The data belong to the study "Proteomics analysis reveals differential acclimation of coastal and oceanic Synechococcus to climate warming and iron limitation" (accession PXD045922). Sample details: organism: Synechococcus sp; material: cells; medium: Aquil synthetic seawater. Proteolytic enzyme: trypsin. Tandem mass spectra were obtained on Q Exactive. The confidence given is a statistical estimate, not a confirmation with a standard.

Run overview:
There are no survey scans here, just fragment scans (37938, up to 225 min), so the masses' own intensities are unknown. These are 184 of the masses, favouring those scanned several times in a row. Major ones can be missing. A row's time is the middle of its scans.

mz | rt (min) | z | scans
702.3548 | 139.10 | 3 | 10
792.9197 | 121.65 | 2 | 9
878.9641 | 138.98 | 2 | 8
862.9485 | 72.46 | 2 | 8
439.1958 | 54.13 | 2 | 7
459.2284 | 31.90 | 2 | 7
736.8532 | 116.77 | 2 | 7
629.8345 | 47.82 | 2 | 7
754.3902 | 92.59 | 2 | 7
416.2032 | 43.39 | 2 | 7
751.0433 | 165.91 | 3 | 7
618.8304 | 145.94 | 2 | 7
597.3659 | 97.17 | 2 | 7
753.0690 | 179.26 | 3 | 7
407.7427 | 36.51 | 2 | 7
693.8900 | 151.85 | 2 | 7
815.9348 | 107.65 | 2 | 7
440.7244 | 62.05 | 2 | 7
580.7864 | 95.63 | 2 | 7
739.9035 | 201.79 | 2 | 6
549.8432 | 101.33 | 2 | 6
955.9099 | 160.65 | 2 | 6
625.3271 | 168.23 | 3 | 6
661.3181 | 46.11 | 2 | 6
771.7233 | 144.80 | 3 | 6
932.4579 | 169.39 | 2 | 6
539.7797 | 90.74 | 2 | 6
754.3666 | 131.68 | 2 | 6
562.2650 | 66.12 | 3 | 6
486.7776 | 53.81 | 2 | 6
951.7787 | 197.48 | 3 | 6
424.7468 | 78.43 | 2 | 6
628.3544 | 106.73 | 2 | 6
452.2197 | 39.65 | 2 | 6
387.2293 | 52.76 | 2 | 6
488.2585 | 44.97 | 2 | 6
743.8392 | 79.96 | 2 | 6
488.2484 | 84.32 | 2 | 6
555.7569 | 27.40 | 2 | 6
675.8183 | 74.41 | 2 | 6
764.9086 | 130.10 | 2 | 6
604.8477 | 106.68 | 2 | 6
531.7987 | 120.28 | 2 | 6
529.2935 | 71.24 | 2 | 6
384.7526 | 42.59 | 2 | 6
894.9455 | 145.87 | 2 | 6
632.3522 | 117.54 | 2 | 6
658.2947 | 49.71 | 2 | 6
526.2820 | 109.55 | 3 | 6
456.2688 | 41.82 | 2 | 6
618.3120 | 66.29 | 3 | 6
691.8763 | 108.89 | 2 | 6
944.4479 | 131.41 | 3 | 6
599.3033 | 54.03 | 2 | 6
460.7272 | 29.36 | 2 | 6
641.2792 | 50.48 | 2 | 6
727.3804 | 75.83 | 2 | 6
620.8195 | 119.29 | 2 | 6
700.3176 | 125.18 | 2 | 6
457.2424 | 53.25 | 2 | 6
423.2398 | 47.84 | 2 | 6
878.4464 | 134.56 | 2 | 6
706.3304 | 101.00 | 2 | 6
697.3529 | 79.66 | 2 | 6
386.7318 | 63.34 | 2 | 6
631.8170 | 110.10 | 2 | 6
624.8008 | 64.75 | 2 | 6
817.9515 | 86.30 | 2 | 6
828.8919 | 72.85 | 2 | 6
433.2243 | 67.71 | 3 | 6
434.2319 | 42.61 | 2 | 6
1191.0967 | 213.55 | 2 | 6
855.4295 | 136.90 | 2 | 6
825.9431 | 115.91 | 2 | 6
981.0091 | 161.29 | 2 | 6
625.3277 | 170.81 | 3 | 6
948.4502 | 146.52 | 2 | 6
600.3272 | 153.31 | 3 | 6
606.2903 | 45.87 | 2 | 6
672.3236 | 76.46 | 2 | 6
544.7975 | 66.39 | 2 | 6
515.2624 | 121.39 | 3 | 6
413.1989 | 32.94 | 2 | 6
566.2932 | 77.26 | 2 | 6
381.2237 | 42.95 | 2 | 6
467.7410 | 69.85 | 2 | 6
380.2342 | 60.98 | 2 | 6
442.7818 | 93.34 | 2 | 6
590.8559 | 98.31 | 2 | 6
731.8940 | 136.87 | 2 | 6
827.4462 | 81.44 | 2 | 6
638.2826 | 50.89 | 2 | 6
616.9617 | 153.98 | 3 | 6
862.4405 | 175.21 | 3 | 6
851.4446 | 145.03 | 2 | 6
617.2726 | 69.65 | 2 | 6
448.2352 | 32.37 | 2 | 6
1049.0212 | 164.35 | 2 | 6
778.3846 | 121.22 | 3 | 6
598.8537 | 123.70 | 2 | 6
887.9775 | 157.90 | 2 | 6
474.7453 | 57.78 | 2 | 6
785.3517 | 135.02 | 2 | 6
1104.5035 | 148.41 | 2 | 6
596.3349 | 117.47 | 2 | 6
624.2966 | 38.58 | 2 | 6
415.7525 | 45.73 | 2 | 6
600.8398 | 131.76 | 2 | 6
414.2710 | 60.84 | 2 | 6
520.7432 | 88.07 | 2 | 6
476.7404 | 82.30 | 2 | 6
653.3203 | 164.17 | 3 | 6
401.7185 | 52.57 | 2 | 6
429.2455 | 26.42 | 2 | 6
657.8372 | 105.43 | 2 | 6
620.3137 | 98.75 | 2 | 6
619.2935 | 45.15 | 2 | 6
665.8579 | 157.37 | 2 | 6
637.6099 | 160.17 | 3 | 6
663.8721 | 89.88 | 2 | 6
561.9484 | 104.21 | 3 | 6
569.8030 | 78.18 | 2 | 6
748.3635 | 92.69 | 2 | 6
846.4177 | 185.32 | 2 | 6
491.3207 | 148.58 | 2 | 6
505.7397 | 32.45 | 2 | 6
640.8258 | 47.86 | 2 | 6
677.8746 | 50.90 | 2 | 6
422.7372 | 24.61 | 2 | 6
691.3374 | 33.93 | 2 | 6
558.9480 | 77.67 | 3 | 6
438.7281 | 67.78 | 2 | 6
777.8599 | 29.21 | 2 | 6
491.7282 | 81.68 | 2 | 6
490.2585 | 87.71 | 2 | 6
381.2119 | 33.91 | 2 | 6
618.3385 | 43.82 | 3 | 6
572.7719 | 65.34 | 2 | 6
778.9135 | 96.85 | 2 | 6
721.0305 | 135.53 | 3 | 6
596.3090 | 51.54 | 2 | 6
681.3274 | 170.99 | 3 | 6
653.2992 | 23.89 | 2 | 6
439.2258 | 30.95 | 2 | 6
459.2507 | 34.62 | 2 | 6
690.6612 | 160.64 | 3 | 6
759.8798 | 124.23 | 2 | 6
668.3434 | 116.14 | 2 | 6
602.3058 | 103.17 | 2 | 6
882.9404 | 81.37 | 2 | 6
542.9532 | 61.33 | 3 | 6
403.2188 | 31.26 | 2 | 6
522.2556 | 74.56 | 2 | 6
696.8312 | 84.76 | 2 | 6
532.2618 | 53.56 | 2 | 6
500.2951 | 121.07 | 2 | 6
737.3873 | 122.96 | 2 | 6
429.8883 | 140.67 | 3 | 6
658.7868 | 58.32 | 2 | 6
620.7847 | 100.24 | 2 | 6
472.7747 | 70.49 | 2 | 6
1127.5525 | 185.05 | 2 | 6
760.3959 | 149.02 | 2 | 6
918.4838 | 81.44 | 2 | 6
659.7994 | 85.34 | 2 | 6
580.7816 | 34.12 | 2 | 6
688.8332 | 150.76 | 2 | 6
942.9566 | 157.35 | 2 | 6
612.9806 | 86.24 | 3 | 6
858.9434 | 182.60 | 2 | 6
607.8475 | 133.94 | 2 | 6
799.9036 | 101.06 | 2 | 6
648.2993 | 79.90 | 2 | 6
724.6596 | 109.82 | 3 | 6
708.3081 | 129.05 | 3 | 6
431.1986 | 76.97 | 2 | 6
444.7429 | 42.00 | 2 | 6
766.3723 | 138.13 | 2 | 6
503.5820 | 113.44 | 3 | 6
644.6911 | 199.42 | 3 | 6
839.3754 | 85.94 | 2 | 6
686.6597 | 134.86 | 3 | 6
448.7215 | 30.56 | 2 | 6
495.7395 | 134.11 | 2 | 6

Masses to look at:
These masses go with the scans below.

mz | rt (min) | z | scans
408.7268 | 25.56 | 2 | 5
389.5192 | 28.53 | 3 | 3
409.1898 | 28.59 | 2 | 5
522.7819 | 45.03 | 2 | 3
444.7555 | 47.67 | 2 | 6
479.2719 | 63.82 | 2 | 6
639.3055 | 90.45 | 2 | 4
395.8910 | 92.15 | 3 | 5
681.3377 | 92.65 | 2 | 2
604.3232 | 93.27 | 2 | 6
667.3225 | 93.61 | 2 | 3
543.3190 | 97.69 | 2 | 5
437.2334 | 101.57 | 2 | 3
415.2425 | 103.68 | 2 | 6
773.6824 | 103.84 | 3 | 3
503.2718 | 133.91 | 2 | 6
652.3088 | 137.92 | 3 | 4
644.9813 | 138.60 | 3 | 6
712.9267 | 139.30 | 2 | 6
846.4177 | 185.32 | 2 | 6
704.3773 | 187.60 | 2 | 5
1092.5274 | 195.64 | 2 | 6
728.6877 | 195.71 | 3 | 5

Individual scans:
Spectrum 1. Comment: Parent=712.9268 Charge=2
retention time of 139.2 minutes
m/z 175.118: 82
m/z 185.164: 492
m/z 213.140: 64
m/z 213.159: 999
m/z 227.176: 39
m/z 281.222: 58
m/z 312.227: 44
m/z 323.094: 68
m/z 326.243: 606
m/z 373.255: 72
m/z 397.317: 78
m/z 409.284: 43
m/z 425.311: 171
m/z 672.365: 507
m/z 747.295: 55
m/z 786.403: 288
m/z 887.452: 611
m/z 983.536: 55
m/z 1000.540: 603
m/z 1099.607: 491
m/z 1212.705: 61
Peak annotations: [(175.118, "y1"), (373.255, "y3"), (672.365, "y6"), (786.403, "y7"), (887.452, "y8"), (1000.540, "y9"), (1099.607, "y10"), (213.159, "b2"), (326.243, "b3"), (425.311, "b4"), (185.164, "a2"), (397.317, "a4"), (227.176, "LI internal")]
Putative IDs:
1. VLIVLTNPSDVVR	99%

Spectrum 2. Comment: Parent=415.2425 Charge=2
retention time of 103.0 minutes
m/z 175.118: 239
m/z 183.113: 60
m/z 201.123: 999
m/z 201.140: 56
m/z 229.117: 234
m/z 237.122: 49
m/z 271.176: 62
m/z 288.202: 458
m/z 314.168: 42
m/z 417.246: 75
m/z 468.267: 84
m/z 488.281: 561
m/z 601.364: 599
Peak annotations: [(175.118, "y1"), (288.202, "y2"), (417.246, "y3"), (488.281, "y4"), (601.364, "y5"), (229.117, "b2"), (271.176, "y2-NH3"), (201.123, "a2"), (314.168, "IAE internal")]
Putative IDs:
1. DLIAEIR	99%

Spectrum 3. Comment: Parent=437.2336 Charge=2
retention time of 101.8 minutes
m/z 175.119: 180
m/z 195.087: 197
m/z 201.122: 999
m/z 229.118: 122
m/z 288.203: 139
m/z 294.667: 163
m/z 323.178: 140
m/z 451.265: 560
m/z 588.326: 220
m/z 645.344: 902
Peak annotations: [(175.119, "y1"), (288.203, "y2"), (451.265, "y3"), (588.326, "y4"), (294.667, "y4^2"), (645.344, "y5"), (323.178, "y5^2"), (229.118, "b2"), (201.122, "a2"), (195.087, "GH internal")]
Putative IDs:
1. DLGHYLR	99%

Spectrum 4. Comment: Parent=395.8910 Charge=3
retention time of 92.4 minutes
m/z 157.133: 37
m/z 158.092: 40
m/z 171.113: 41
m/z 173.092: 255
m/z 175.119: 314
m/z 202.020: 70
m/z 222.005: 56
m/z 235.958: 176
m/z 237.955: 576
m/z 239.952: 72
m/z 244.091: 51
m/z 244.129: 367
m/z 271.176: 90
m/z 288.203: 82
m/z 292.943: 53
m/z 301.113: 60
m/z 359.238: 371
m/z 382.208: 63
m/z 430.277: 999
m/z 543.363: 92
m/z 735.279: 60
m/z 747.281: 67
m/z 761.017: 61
Peak annotations: [(175.119, "y1"), (288.203, "y2"), (359.238, "y3"), (430.277, "y4"), (543.363, "y5"), (173.092, "b2"), (244.129, "b3"), (158.092, "y1-NH3"), (271.176, "y2-NH3"), (382.208, "b5-H2O"), (171.113, "AV internal"), (244.091, "AGD internal"), (301.113, "GAGD internal")]
Putative IDs:
1. TAAVGAGDIAALR	99%

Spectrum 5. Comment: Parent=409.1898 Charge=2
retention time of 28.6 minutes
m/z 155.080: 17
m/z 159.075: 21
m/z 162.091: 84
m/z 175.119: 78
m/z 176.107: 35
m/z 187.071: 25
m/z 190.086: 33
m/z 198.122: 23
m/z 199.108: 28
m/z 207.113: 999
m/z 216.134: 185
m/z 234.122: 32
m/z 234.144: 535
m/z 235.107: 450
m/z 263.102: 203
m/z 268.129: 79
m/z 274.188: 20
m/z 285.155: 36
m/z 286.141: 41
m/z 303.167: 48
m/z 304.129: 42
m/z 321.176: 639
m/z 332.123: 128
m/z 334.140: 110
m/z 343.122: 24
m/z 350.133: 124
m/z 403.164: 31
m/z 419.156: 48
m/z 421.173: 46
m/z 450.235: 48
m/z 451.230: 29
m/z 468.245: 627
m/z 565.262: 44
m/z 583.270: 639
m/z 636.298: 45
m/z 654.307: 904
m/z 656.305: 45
Peak annotations: [(234.144, "y2"), (321.176, "y3"), (468.245, "y4"), (583.270, "y5"), (654.307, "y6"), (235.107, "b2"), (350.133, "b3"), (216.134, "y2-H2O"), (303.167, "y3-H2O"), (450.235, "y4-H2O"), (565.262, "y5-H2O"), (636.298, "y6-H2O"), (332.123, "b3-H2O"), (207.113, "a2"), (159.075, "AD-CO internal"), (187.071, "AD internal"), (263.102, "DF internal"), (334.140, "ADF internal"), (421.173, "ADFS internal")]
Putative IDs:
1. YADFSSK	99%

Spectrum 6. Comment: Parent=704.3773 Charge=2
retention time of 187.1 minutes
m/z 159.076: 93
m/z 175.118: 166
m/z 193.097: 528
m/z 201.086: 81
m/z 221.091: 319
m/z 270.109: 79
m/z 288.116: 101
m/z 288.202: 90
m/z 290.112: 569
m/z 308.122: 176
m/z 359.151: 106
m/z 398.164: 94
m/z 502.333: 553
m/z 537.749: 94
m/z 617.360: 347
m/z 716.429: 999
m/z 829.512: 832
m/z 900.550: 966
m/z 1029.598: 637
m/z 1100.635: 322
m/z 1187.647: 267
Peak annotations: [(175.118, "y1"), (288.202, "y2"), (502.333, "y4"), (617.360, "y5"), (716.429, "y6"), (829.512, "y7"), (900.550, "y8"), (1029.598, "y9"), (1100.635, "y10"), (1187.647, "y11"), (221.091, "b2"), (308.122, "b3"), (290.112, "b3-H2O"), (193.097, "a2"), (159.076, "SA internal"), (201.086, "AE internal"), (270.109, "SAE-H2O internal"), (288.116, "SAE internal")]
Putative IDs:
1. GYSAEAIVDTILR	99%

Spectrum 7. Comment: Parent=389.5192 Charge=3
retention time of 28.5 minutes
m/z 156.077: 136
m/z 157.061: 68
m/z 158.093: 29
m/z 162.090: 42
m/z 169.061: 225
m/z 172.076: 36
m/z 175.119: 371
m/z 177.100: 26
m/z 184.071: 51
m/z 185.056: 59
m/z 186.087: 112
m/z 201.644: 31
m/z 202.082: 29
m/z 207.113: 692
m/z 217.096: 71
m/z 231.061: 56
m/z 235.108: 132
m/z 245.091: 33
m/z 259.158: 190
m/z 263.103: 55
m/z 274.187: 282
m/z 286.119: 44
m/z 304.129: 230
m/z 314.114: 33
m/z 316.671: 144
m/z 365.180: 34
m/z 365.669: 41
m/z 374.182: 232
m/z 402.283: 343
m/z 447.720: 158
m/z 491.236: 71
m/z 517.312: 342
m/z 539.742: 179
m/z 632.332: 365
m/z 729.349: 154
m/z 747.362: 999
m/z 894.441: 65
Peak annotations: [(175.119, "y1"), (274.187, "y2"), (402.283, "y3"), (201.644, "y3^2"), (517.312, "y4"), (259.158, "y4^2"), (632.332, "y5"), (316.671, "y5^2"), (747.362, "y6"), (374.182, "y6^2"), (894.441, "y7"), (447.720, "y7^2"), (491.236, "y8^2"), (186.087, "b2"), (729.349, "y6-H2O"), (365.180, "y6-H2O^2"), (365.669, "y6-NH3^2"), (539.742, "y9-NH3^2"), (169.061, "b2-NH3"), (158.093, "a2"), (184.071, "NS-H2O internal"), (202.082, "NS internal"), (207.113, "SF-CO internal"), (217.096, "SF-H2O internal"), (231.061, "DD internal"), (235.108, "SF internal"), (263.103, "FD internal")]
Putative IDs:
1. ANSFDDDKVR	99%

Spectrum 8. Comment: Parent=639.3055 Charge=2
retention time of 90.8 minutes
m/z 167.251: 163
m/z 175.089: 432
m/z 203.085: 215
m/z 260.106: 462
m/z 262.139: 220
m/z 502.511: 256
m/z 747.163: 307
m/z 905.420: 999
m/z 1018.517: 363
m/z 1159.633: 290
Peak annotations: [(262.139, "y2"), (905.420, "y8"), (203.085, "b2"), (260.106, "b3"), (175.089, "a2")]
Putative IDs:
1. AMGLSDNDVIDK	45%
2. AMGLSDNDVLDK	45%
The sequence fits with Ile and with Leu.

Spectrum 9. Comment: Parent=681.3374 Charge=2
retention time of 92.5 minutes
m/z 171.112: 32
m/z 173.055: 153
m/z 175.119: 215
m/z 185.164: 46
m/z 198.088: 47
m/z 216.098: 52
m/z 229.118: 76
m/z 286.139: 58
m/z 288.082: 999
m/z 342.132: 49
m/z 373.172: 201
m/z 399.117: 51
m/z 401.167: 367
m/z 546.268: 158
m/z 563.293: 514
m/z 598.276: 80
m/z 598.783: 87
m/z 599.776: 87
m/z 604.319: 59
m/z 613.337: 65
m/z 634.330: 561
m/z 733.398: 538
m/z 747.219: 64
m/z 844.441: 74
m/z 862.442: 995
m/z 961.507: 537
Peak annotations: [(175.119, "y1"), (563.293, "y5"), (634.330, "y6"), (733.398, "y7"), (862.442, "y8"), (961.507, "y9"), (173.055, "b2"), (288.082, "b3"), (401.167, "b4"), (546.268, "y5-NH3"), (373.172, "a4"), (171.112, "VA internal"), (229.118, "DL internal"), (286.139, "GDL internal")]
Putative IDs:
1. DGDLVEVAPGYAR	99%

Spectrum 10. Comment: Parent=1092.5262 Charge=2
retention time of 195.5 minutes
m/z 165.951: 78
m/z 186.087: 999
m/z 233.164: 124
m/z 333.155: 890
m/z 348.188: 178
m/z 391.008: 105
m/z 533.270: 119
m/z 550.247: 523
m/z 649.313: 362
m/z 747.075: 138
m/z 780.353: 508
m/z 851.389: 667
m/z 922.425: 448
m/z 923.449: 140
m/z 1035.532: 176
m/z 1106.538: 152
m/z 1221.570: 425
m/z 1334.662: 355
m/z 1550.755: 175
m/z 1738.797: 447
Peak annotations: [(348.188, "y3"), (550.247, "y5"), (649.313, "y6"), (780.353, "y7"), (851.389, "y8"), (922.425, "y9"), (1106.538, "y11"), (1221.570, "y12"), (1334.662, "y13"), (1550.755, "y15"), (1738.797, "y17"), (186.087, "b2"), (333.155, "b3"), (533.270, "b5")]
Putative IDs:
1. GQFISTSEIDALAAMVSDSNK	99%

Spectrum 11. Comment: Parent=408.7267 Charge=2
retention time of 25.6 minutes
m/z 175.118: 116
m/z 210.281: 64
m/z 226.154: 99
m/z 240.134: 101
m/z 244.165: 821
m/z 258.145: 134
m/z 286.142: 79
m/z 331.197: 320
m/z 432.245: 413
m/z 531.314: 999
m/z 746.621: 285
Peak annotations: [(244.165, "y2"), (331.197, "y3"), (432.245, "y4"), (531.314, "y5"), (286.142, "b3"), (226.154, "y2-H2O"), (258.145, "a3")]
Putative IDs:
1. DGIVTSPK	99%

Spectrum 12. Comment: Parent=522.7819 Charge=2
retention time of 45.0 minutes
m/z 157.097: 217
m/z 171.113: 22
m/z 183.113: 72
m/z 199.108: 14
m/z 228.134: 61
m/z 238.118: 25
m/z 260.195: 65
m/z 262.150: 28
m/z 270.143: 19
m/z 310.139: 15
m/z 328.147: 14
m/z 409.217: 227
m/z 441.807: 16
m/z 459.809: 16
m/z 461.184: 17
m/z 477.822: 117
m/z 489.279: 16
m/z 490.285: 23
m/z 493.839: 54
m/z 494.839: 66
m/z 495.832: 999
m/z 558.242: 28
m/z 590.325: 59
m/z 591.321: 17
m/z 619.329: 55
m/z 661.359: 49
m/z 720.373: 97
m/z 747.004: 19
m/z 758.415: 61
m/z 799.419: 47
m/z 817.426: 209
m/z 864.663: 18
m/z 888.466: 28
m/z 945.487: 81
Peak annotations: [(260.195, "y2"), (490.285, "y4"), (619.329, "y5"), (720.373, "y6"), (817.426, "y7"), (409.217, "y7^2"), (888.466, "y8"), (945.487, "y9"), (157.097, "b2"), (228.134, "b3"), (799.419, "y7-H2O"), (270.143, "APT internal"), (310.139, "PTE-H2O internal"), (328.147, "PTE internal"), (461.184, "TETE internal"), (558.242, "PTETE internal")]
Putative IDs:
1. VGAPTETELK	99%

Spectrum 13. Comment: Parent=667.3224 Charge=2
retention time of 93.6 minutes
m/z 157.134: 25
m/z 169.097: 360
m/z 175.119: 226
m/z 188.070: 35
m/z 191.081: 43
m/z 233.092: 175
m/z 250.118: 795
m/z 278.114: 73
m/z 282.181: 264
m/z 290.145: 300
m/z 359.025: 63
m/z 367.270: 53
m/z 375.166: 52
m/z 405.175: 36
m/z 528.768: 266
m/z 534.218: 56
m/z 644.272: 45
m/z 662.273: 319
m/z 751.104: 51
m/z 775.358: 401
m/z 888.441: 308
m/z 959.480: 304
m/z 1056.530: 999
Peak annotations: [(175.119, "y1"), (290.145, "y2"), (405.175, "y3"), (534.218, "y4"), (662.273, "y5"), (775.358, "y6"), (888.441, "y7"), (959.480, "y8"), (1056.530, "y9"), (528.768, "y9^2"), (278.114, "b2"), (375.166, "b3"), (250.118, "a2"), (169.097, "PA internal"), (282.181, "PAL internal")]
Putative IDs:
1. NYPALLQEDDR	99%

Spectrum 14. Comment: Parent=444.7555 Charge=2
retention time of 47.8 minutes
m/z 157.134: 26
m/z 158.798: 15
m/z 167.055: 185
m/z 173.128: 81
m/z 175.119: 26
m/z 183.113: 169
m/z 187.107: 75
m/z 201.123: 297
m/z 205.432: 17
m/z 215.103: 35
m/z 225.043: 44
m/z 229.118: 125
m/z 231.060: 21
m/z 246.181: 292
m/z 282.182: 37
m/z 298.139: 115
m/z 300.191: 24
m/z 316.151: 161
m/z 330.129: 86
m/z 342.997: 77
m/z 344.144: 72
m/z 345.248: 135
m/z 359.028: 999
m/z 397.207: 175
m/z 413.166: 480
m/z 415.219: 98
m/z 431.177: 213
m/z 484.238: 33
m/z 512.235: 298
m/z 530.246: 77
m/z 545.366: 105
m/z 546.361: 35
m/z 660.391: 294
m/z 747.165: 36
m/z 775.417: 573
Peak annotations: [(246.181, "y2"), (345.248, "y3"), (545.366, "y5"), (660.391, "y6"), (775.417, "y7"), (229.118, "b2"), (344.144, "b3"), (201.123, "a2"), (316.151, "a3"), (282.182, "VTV-H2O internal"), (300.191, "VTV internal"), (330.129, "DDV internal"), (415.219, "DVTV internal"), (431.177, "DDVT internal")]
Putative IDs:
1. IDDVTVVK	80%
2. anything else	20%

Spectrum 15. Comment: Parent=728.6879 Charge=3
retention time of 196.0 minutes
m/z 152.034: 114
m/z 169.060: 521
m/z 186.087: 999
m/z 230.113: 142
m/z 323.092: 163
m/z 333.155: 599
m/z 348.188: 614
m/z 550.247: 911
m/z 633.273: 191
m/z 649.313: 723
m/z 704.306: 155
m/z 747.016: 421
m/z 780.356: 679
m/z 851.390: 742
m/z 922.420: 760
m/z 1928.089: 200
Same neutral mass as scan 10, at another charge and at about the same time. The peaks in common include that scan's b2, b3, y3, y5, y6, y7, y8 and y9.
Peak annotations: [(348.188, "y3"), (550.247, "y5"), (649.313, "y6"), (780.356, "y7"), (851.390, "y8"), (922.420, "y9"), (186.087, "b2"), (333.155, "b3"), (169.060, "b2-NH3")]
Putative IDs:
1. GQFISTSEIDALAAMVSDSNK	90%

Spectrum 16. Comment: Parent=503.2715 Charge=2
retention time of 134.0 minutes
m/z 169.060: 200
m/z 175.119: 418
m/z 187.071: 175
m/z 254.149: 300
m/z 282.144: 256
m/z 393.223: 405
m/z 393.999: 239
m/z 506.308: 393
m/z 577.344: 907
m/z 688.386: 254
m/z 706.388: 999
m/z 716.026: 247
Peak annotations: [(175.119, "y1"), (393.223, "y3"), (506.308, "y4"), (577.344, "y5"), (706.388, "y6"), (187.071, "b2"), (169.060, "b2-H2O"), (282.144, "b3-H2O")]
Putative IDs:
1. EGLEAIFAR	99%

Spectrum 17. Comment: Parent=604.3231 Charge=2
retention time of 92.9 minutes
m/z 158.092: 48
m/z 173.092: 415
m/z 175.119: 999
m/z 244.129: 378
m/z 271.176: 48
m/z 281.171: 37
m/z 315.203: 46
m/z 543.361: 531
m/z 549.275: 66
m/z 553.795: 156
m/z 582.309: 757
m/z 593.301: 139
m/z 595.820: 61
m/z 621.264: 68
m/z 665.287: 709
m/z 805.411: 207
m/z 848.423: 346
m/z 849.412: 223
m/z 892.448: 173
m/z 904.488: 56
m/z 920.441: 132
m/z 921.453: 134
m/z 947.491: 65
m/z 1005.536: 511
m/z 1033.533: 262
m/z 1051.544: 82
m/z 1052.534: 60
Relative to scan 4, the neutral mass is about 21.98 Da heavier. The peaks in common include scan 4's b2, b3, y1 and y5.
Peak annotations: [(175.119, "y1"), (543.361, "y5"), (553.795, "y12^2"), (173.092, "b2"), (244.129, "b3"), (665.287, "b8"), (849.412, "b10"), (920.441, "b11"), (1033.533, "b12"), (158.092, "y1-NH3"), (271.176, "y2-NH3"), (848.423, "y9-NH3"), (947.491, "y10-NH3"), (892.448, "a11"), (1005.536, "a12")]
Putative IDs:
1. TAAVGAGDIAALR plus a sodium ion in place of a proton (+21.982 Da), site not determined	90%

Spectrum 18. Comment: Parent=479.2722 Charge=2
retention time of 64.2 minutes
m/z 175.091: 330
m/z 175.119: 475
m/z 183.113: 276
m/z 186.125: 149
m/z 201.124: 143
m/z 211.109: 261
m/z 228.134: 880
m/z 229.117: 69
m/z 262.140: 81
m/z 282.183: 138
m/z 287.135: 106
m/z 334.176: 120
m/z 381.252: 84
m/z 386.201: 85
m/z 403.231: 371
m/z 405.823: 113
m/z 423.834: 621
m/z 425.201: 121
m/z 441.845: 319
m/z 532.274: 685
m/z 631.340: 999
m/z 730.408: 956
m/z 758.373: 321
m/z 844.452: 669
Peak annotations: [(175.119, "y1"), (403.231, "y3"), (532.274, "y4"), (631.340, "y5"), (730.408, "y6"), (844.452, "y7"), (228.134, "b2"), (287.135, "y2-NH3"), (386.201, "y3-NH3"), (211.109, "b2-NH3"), (201.124, "VE-CO internal"), (229.117, "VE internal")]
Putative IDs:
1. INVVEVER	99%

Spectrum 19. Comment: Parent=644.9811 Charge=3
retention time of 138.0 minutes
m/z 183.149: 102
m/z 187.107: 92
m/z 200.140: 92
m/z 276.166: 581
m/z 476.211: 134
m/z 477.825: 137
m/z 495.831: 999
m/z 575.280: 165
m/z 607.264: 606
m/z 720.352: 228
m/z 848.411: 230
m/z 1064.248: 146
Peak annotations: [(276.166, "y2"), (607.264, "y5"), (720.352, "y6"), (848.411, "y8"), (476.211, "b4"), (575.280, "b5"), (187.107, "a2")]
Putative IDs:
1. VDFNVPLNDAGAITDDTR	90%

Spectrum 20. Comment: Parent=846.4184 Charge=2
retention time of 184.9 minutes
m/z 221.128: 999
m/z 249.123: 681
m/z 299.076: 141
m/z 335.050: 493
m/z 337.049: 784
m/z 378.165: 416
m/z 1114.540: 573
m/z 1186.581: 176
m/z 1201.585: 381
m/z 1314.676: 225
Peak annotations: [(1201.585, "y10"), (1314.676, "y11"), (249.123, "b2"), (378.165, "b3"), (221.128, "a2")]
Putative IDs:
1. TFELSPSWYVEALK, carrying a sodium ion in place of a proton (+21.982 Da) at an undetermined site	40%
2. anything else	60%

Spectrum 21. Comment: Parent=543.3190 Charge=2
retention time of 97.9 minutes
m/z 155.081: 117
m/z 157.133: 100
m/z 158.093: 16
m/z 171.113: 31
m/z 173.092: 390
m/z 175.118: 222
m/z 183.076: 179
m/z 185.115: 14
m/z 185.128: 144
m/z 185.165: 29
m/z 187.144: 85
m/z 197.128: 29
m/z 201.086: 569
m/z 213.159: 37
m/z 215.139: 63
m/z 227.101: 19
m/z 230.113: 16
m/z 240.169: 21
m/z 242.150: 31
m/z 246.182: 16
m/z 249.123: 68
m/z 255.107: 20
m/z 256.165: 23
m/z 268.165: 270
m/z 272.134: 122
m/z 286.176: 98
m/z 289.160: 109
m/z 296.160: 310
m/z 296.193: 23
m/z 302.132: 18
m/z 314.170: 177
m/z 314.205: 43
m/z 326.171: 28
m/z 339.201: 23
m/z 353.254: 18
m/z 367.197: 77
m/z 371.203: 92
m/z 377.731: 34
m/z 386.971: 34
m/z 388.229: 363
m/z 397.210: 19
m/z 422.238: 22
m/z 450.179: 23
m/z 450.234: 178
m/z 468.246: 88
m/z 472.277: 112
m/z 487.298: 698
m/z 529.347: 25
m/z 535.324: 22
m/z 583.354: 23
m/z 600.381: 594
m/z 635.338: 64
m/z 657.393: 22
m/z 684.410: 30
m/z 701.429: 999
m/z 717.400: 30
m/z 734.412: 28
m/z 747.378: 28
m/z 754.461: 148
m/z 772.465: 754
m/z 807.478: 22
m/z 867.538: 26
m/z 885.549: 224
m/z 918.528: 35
Peak annotations: [(175.118, "y1"), (289.160, "y2"), (388.229, "y3"), (487.298, "y4"), (600.381, "y5"), (701.429, "y6"), (772.465, "y7"), (885.549, "y8"), (201.086, "b2"), (314.170, "b3"), (158.093, "y1-NH3"), (272.134, "y2-NH3"), (371.203, "y3-NH3"), (583.354, "y5-NH3"), (754.461, "y7-H2O"), (377.731, "y7-H2O^2"), (867.538, "y8-H2O"), (183.076, "b2-H2O"), (296.160, "b3-H2O"), (367.197, "b4-H2O"), (468.246, "b5-H2O"), (173.092, "a2"), (286.176, "a3"), (157.133, "AL-CO internal"), (185.128, "AL internal"), (185.165, "LV-CO internal"), (187.144, "TL-CO internal"), (197.128, "TL-H2O internal"), (213.159, "LV internal"), (215.139, "TL internal"), (256.165, "ALA internal"), (314.205, "TLV internal")]
Putative IDs:
1. EALATLVVNR	99%

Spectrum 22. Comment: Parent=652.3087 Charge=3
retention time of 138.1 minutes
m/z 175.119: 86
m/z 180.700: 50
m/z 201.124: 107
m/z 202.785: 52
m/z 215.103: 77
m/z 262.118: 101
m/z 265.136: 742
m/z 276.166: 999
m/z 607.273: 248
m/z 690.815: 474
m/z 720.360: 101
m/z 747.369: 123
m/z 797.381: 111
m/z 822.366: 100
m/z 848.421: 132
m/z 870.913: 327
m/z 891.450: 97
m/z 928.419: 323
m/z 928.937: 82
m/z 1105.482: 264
Relative to scan 19, this peptide measures about 21.98 Da heavier. The peaks in common include that scan's y2, y5, y6 and y8.
Peak annotations: [(175.119, "y1"), (276.166, "y2"), (607.273, "y5"), (720.360, "y6"), (848.421, "y8"), (690.815, "y13^2"), (797.381, "y15^2"), (870.913, "y16^2"), (928.419, "y17^2"), (215.103, "b2"), (262.118, "FN internal")]
Putative IDs:
1. VDFNVPLNDAGAITDDTR, carrying a sodium ion in place of a proton (+21.982 Da) at an undetermined site	90%

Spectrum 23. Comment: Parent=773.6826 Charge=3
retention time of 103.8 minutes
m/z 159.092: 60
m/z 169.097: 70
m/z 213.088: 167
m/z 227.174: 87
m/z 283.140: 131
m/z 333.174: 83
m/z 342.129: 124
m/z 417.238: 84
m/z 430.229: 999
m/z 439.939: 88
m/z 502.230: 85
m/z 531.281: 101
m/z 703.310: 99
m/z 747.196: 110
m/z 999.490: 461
Peak annotations: [(333.174, "y3"), (430.229, "y4"), (531.281, "y5"), (999.490, "y9"), (502.230, "b4-NH3"), (703.310, "b6-NH3"), (169.097, "PA internal"), (213.088, "PD internal"), (283.140, "PAN internal"), (342.129, "PDE internal"), (159.092, "W immonium")]
Putative IDs:
1. QYVQSNPDEVC[Carbamidomethyl]PANWTPGEK	60%
2. anything else	40%

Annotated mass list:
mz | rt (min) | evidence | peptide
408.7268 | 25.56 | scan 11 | DGIVTSPK
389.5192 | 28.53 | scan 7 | ANSFDDDKVR
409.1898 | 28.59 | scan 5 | YADFSSK
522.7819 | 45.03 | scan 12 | VGAPTETELK
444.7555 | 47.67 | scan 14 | IDDVTVVK (uncertain)
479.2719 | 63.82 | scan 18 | INVVEVER
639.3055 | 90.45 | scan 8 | AMGLSDNDVIDK (I or L uncertain)
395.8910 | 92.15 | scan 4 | TAAVGAGDIAALR
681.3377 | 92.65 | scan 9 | DGDLVEVAPGYAR
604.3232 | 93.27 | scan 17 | TAAVGAGDIAALR plus a sodium ion in place of a proton (+21.982 Da), site not determined
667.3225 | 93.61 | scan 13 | NYPALLQEDDR
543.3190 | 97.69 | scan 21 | EALATLVVNR
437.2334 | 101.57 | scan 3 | DLGHYLR
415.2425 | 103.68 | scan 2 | DLIAEIR
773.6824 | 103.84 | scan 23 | QYVQSNPDEVC[Carbamidomethyl]PANWTPGEK (uncertain)
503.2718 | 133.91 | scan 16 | EGLEAIFAR
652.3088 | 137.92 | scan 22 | VDFNVPLNDAGAITDDTR plus a sodium ion in place of a proton (+21.982 Da), site not determined
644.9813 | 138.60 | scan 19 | VDFNVPLNDAGAITDDTR
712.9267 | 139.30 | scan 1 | VLIVLTNPSDVVR
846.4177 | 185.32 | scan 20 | TFELSPSWYVEALK + a sodium ion in place of a proton (+21.982 Da) (site open) (only a guess)
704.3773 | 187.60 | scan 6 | GYSAEAIVDTILR
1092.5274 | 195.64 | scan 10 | GQFISTSEIDALAAMVSDSNK
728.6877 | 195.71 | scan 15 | GQFISTSEIDALAAMVSDSNK